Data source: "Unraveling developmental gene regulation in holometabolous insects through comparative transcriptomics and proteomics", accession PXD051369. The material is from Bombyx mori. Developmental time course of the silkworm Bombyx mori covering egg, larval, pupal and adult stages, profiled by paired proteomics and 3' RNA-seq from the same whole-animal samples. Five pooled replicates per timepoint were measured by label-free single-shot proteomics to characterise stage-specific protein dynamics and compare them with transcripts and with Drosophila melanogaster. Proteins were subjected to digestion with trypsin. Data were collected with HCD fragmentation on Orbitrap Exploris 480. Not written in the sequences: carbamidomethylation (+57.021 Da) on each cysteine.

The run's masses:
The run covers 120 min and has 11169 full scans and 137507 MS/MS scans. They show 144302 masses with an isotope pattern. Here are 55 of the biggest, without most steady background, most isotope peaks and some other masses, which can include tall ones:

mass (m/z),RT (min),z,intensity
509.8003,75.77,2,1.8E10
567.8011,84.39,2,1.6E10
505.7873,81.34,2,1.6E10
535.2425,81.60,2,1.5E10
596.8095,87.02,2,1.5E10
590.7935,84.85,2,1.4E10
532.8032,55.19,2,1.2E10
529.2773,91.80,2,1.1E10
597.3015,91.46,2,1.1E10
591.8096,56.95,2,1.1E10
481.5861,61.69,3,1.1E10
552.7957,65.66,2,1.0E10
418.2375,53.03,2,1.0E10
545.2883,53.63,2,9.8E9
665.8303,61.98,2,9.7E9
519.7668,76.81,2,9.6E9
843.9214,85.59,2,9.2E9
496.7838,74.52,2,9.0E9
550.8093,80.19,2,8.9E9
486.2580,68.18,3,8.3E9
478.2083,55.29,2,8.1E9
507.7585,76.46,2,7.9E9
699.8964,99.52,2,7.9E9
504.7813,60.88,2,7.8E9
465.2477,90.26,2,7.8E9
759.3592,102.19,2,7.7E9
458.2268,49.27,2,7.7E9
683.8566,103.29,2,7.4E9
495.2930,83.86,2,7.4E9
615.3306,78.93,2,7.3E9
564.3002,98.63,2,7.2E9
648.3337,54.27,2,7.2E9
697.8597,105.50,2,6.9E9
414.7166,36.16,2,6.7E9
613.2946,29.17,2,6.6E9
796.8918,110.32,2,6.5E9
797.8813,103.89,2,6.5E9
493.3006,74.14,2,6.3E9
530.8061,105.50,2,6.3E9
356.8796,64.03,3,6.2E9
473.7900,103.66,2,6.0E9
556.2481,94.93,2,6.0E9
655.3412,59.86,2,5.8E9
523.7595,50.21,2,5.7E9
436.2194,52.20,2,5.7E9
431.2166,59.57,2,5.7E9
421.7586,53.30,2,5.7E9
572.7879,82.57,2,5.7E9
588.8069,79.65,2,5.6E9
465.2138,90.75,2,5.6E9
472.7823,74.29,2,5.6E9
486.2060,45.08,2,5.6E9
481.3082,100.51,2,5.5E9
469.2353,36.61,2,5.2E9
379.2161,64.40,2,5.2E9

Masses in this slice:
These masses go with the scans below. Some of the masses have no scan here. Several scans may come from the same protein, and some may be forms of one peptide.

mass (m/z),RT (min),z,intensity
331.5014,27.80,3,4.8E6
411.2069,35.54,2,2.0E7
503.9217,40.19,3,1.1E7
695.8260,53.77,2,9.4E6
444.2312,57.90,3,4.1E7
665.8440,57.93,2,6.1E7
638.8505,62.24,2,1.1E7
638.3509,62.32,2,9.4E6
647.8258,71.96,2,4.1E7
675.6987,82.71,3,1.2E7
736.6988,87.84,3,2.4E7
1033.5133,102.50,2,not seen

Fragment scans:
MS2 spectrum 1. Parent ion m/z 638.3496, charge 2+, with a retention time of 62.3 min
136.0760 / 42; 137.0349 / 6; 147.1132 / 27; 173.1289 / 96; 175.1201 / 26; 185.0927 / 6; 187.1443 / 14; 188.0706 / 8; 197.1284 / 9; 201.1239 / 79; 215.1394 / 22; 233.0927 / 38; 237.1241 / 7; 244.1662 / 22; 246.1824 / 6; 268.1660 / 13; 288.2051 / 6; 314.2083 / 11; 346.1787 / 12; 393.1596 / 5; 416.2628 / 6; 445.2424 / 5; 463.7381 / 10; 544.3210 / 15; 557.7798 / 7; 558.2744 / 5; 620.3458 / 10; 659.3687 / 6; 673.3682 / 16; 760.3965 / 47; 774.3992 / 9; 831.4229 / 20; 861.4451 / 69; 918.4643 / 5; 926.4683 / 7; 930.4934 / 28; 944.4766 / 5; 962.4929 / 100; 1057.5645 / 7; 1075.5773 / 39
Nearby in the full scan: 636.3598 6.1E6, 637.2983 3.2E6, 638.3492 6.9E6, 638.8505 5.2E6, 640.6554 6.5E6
Matched peaks:
173.1289: a2
175.1201: y1
187.1443: LT-CO internal
197.1284: LT-H2O internal
201.1239: b2
215.1394: LT internal
288.2051: y2
314.2083: b3
416.2628: y3
544.3210: y4
673.3682: y5
760.3965: y6
861.4451: y7
944.4766: y8-H2O
962.4929: y8
1057.5645: y9-H2O
1075.5773: y9
Best candidate: SLLTTSEQQLR
Confidence in the match: firm, 99%
Protein: cGMP-dependent protein kinase interacting domain-containing protein (A0A8R2HQL9)

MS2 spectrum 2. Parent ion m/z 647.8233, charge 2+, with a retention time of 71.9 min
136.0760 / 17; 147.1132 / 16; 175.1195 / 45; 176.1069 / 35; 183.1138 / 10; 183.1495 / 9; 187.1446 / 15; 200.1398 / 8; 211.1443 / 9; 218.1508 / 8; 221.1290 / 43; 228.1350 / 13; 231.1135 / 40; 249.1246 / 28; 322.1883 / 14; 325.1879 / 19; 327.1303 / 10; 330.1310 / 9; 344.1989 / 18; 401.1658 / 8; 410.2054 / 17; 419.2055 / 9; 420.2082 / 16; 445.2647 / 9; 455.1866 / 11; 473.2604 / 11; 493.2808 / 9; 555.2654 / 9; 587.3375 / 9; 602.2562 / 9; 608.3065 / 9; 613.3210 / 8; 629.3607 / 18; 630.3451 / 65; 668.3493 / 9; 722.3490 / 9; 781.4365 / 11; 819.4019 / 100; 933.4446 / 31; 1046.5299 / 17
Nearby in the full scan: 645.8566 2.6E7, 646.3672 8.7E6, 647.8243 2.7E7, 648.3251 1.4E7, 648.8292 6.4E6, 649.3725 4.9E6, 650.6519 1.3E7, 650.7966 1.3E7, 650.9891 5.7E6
Matched peaks:
147.1132: y1
200.1398: y2-H2O
218.1508: y2
221.1290: a2
228.1350: LN internal
231.1135: b2-H2O
249.1246: b2
325.1879: LNP internal
327.1303: PND internal
344.1989: b3-H2O
410.2054: y7(2+)
455.1866: PNDQ internal
493.2808: y4
602.2562: PNDQF internal
608.3065: y5
722.3490: y6
819.4019: y7
933.4446: y8
1046.5299: y9
Best candidate: FTLNPNDQFAK
Confidence in the match: firm, 99%
Protein: Immune-related protein 2 (irp2, G3DT16)

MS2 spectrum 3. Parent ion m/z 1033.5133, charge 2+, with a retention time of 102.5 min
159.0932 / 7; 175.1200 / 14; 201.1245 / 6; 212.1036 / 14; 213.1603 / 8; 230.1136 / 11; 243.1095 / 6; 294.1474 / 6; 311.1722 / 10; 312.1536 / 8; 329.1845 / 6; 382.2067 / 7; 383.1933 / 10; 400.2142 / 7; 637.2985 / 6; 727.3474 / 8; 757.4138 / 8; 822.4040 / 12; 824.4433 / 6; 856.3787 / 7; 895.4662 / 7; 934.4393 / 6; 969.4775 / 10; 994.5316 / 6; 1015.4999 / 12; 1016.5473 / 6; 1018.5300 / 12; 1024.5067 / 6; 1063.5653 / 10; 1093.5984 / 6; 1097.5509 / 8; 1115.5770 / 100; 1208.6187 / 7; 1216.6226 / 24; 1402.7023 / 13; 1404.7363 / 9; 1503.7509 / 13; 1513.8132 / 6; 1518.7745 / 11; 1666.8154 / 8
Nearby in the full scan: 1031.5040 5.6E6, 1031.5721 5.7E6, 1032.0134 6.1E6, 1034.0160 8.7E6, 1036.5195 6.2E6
Matched peaks:
159.0932: imm W
201.1245: TV internal
212.1036: b2-H2O
230.1136: b2
311.1722: b3-H2O
312.1536: b3-NH3
329.1845: b3
382.2067: b4-H2O
383.1933: b4-NH3
400.2142: b4
822.4040: y7
934.4393: b8-NH3
969.4775: y17(2+)
1018.5300: y9
1024.5067: precursor-H2O(2+)
1115.5770: y10
1216.6226: y11
1402.7023: y12
1503.7509: y13
1666.8154: y14
Best candidate: QTVAYTWTPPVGFNDEIK
Confidence in the match: firm, 99%
Protein: Immune-related protein 2 (irp2, G3DT16)

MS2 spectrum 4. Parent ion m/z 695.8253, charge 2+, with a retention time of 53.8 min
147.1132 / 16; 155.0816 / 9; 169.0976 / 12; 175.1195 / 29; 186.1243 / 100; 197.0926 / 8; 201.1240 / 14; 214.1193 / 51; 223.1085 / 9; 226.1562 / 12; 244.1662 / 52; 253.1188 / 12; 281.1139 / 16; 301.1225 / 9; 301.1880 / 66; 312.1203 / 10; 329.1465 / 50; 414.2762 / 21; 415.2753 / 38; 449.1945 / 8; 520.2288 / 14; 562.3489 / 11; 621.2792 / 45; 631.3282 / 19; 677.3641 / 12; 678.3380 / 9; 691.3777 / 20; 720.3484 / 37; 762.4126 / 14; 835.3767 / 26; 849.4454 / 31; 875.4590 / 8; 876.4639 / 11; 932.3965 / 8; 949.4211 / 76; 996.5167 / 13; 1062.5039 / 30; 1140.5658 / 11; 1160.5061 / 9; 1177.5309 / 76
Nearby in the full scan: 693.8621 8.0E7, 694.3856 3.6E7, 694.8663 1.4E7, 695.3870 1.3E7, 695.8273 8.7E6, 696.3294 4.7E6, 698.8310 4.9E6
Matched peaks:
175.1195: y1
186.1243: a2
197.0926: b2-NH3
201.1240: VT internal
214.1193: b2
312.1203: b3-NH3
329.1465: b3
449.1945: y3
520.2288: y4
621.2792: y5
720.3484: y6
835.3767: y7
932.3965: y8-NH3
949.4211: y8
1062.5039: y9
1160.5061: y10-NH3
1177.5309: y10
Best candidate: NVDINDVTANCR
Confidence in the match: firm, 99%
Protein: 26S proteasome regulatory subunit 8 (101747034, A0A8R1WJE1)

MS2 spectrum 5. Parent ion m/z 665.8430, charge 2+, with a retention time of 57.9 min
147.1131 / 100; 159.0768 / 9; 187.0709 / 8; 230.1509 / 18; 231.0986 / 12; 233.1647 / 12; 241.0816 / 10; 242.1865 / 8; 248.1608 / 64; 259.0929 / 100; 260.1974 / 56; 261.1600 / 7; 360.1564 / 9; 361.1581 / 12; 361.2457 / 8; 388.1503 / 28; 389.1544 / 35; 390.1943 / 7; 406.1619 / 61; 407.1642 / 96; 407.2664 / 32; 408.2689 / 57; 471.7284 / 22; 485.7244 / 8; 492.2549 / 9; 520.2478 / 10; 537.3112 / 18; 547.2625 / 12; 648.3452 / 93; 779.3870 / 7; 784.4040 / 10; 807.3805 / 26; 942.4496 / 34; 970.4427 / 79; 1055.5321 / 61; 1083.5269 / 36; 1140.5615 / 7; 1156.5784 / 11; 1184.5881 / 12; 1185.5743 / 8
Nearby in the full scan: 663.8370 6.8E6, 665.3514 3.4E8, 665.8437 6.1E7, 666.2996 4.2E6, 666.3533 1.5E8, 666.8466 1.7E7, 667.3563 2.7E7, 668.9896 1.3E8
Matched peaks:
147.1131: y1
159.0768: a2
187.0709: b2
230.1509: y2-H2O
248.1608: y2
361.2457: y3
485.7244: b8(2+)
547.2625: b5
779.3870: a7
807.3805: b7
942.4496: a8
970.4427: b8
1055.5321: a9
1083.5269: b9
Best candidate: GEGFRPYYITK
Confidence in the match: firm, 99%
Protein: 26S proteasome regulatory subunit 8 (101747034, A0A8R1WJE1)

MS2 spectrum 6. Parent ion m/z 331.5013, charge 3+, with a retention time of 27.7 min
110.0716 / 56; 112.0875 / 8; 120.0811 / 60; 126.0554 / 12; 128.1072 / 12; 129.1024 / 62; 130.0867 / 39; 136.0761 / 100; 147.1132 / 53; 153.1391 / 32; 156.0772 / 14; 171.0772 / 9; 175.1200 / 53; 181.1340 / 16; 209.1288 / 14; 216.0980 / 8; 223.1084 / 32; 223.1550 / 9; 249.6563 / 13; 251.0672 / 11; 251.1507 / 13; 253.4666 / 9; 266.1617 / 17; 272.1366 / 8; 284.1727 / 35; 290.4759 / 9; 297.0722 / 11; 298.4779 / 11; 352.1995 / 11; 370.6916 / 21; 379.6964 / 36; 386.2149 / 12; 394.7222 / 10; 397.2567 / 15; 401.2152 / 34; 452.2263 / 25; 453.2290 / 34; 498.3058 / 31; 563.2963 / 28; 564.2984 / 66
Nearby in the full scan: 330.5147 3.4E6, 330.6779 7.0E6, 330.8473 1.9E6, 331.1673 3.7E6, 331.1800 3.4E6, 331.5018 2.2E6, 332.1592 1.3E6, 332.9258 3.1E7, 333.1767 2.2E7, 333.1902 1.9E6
Matched peaks:
110.0716: imm H
129.1024: y1-H2O
130.0867: y1-NH3
136.0761: imm Y
147.1132: y1
216.0980: a2
249.6563: y4(2+)
266.1617: y2-H2O
284.1727: y2
352.1995: TLH internal
397.2567: y3
498.3058: y4
Best candidate: NESYTLHK at M+1
Confidence in the match: firm, 98%
Protein: 26S proteasome regulatory subunit 8 (101747034, A0A8R1WJE1)

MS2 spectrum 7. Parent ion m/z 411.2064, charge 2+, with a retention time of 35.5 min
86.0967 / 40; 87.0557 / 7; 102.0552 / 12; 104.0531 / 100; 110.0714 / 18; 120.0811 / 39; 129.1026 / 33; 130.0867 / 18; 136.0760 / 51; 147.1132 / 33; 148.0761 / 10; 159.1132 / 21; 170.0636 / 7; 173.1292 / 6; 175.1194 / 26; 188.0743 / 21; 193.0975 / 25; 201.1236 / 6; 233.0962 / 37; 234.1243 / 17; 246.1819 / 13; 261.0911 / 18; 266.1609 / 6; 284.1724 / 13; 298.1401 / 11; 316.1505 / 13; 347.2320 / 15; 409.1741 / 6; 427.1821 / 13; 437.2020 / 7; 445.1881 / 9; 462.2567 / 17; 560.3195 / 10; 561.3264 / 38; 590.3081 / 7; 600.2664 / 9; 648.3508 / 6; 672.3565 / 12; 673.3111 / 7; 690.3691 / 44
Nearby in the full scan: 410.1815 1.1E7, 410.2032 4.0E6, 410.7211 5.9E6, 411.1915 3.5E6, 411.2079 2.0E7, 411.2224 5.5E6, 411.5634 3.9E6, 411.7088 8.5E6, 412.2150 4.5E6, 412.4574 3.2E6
Matched peaks:
102.0552: imm E
104.0531: imm M
129.1026: y1-H2O
130.0867: y1-NH3
147.1132: y1
173.1292: TV-CO internal
201.1236: TV internal
233.0962: a2
246.1819: y2
261.0911: b2
298.1401: VDT-H2O internal
316.1505: VDT internal
347.2320: y3
462.2567: y4
561.3264: y5
672.3565: y6-H2O
690.3691: y6
Best candidate: MEVDTVK
Confidence in the match: firm, 98%
Protein: 26S proteasome regulatory subunit 8 (101747034, A0A8R1WJE1)

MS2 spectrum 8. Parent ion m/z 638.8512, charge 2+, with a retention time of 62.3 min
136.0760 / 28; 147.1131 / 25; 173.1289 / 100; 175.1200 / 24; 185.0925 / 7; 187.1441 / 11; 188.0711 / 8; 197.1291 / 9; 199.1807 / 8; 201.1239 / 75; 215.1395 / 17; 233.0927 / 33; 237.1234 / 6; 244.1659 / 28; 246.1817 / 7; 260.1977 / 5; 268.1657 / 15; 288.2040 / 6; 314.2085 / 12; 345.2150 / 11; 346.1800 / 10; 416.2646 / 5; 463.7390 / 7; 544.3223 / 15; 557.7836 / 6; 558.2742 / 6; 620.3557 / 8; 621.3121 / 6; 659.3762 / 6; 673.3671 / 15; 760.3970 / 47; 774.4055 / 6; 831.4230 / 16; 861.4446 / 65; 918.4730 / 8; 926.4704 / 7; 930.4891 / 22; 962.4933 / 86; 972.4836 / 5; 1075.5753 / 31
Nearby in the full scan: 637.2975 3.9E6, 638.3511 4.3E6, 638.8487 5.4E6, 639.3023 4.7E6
Matched peaks:
173.1289: a2
175.1200: y1
187.1441: LT-CO internal
197.1291: LT-H2O internal
201.1239: b2
215.1395: LT internal
288.2040: y2
314.2085: b3
416.2646: y3
544.3223: y4
673.3671: y5
760.3970: y6
861.4446: y7
962.4933: y8
1075.5753: y9
Best candidate: SLLTTSEQQLR at M+1
Confidence in the match: firm, 99%
Protein: cGMP-dependent protein kinase interacting domain-containing protein (A0A8R2HQL9)

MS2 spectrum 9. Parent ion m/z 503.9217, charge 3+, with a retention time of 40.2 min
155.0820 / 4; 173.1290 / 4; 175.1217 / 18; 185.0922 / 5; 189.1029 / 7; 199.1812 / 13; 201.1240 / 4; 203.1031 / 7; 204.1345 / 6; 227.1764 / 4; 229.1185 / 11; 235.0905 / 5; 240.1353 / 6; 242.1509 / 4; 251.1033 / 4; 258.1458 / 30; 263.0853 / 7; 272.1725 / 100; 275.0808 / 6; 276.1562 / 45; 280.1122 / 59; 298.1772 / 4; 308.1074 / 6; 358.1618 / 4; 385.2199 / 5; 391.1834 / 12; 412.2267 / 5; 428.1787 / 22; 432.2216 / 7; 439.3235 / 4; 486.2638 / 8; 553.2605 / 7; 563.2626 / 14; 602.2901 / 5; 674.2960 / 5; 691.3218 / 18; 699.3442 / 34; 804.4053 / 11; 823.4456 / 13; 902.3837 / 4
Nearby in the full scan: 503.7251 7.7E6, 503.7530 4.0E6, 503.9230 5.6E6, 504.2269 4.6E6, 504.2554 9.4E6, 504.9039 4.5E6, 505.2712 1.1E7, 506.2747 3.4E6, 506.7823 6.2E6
Matched peaks:
199.1812: a2
227.1764: b2
385.2199: y3
412.2267: y8(2+)
823.4456: y8
Best candidate: LLNCGEPGNAVTHK
Confidence in the match: tentative, 60%
Lower-ranked matches: anything else [tentative, 40%]
Protein: Immune-related protein 2 (irp2, G3DT16), if the peptide is right

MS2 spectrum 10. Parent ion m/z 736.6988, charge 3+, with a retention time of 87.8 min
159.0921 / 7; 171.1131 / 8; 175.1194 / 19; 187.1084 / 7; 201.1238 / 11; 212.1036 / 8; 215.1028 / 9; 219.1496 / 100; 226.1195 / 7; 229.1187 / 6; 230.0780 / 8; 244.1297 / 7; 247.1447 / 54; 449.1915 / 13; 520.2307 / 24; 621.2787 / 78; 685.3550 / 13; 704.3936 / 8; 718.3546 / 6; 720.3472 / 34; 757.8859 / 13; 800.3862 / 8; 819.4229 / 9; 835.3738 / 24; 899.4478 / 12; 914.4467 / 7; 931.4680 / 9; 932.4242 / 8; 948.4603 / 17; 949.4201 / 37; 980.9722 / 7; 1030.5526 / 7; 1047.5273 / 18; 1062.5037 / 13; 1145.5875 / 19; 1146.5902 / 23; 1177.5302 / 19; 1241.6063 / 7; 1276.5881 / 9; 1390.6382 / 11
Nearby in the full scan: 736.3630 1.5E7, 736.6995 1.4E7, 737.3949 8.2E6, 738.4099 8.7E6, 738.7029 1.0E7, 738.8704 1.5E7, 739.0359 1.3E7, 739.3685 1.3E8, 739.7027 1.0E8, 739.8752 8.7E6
Matched peaks:
175.1194: y1
187.1084: VD-CO internal
201.1238: VT internal
215.1028: VD internal
219.1496: a2
229.1187: DL internal
230.0780: ND internal
244.1297: DK internal
247.1447: b2
449.1915: y3
520.2307: y4
621.2787: y5
720.3472: y6
835.3738: y7
949.4201: y8
980.9722: y17(2+)
1030.5526: b9
1062.5037: y9
1145.5875: b10
1146.5902: b10 M+1
1177.5302: y10
1276.5881: y11
1390.6382: y12
Best candidate: FVVDLDKNVDINDVTANCR at M+1
Confidence in the match: firm, 99%
Protein: 26S proteasome regulatory subunit 8 (101747034, A0A8R1WJE1)

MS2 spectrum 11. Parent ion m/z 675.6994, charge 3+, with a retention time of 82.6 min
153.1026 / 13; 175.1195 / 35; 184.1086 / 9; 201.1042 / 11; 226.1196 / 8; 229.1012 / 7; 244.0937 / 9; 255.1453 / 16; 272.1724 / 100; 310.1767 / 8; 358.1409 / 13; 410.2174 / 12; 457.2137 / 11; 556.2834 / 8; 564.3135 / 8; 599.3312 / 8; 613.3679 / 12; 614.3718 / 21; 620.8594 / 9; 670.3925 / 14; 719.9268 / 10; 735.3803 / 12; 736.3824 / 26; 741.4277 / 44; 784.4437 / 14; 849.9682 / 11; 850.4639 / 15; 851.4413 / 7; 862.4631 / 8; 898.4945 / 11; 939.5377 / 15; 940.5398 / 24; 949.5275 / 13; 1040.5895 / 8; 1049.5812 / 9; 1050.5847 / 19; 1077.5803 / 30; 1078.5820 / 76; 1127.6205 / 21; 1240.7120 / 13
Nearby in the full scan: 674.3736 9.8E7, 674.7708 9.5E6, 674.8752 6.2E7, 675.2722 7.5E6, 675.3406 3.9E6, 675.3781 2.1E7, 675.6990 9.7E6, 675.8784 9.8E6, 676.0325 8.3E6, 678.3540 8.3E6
Matched peaks:
175.1195: y1
457.2137: PMEV internal
556.2834: PMEVV internal
564.3135: y10(2+)
599.3312: y16(3+)
620.8594: y11(2+)
670.3925: y12(2+)
719.9268: y13(2+)
741.4277: y6
784.4437: y14(2+)
849.9682: y15(2+)
850.4639: y15(2+) M+1
898.4945: y16(2+)
1040.5895: y9
1127.6205: y10
1240.7120: y11
Best candidate: AGTPMEVVISGNKPENIIR
Confidence in the match: firm, 99%
Protein: Immune-related protein 2 (irp2, G3DT16)

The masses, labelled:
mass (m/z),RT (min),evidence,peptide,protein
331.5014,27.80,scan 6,NESYTLHK at M+1,26S proteasome regulatory subunit 8 (A0A8R1WJE1)
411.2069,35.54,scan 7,MEVDTVK,26S proteasome regulatory subunit 8 (A0A8R1WJE1)
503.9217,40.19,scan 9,LLNCGEPGNAVTHK (uncertain),"irp2, if the peptide is right"
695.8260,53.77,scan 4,NVDINDVTANCR,26S proteasome regulatory subunit 8 (A0A8R1WJE1)
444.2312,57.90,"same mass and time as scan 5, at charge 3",GEGFRPYYITK,26S proteasome regulatory subunit 8 (A0A8R1WJE1)
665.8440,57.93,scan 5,GEGFRPYYITK,26S proteasome regulatory subunit 8 (A0A8R1WJE1)
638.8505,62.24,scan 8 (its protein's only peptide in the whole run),SLLTTSEQQLR at M+1,cGMP-dependent protein kinase interacting domain-containing protein (A0A8R2HQL9) (rests on one peptide)
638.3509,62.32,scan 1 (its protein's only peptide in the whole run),SLLTTSEQQLR,cGMP-dependent protein kinase interacting domain-containing protein (A0A8R2HQL9) (rests on one peptide)
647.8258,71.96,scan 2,FTLNPNDQFAK,irp2
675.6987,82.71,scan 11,AGTPMEVVISGNKPENIIR,irp2
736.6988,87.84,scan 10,FVVDLDKNVDINDVTANCR at M+1,26S proteasome regulatory subunit 8 (A0A8R1WJE1)
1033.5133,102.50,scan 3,QTVAYTWTPPVGFNDEIK,irp2

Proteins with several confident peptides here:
- Scans 2, 3 and 11: 3 peptides of Immune-related protein 2 (irp2, G3DT16). These scans cover residues 57-75, 91-101 and 124-141 of its 166 residues. Scan 9 may belong here too.
- Scans 4, 5, 6, 7 and 10: 5 peptides of 26S proteasome regulatory subunit 8 (101747034, A0A8R1WJE1). These scans cover residues 7-24, 92-110 and 115-122 of its 403 residues.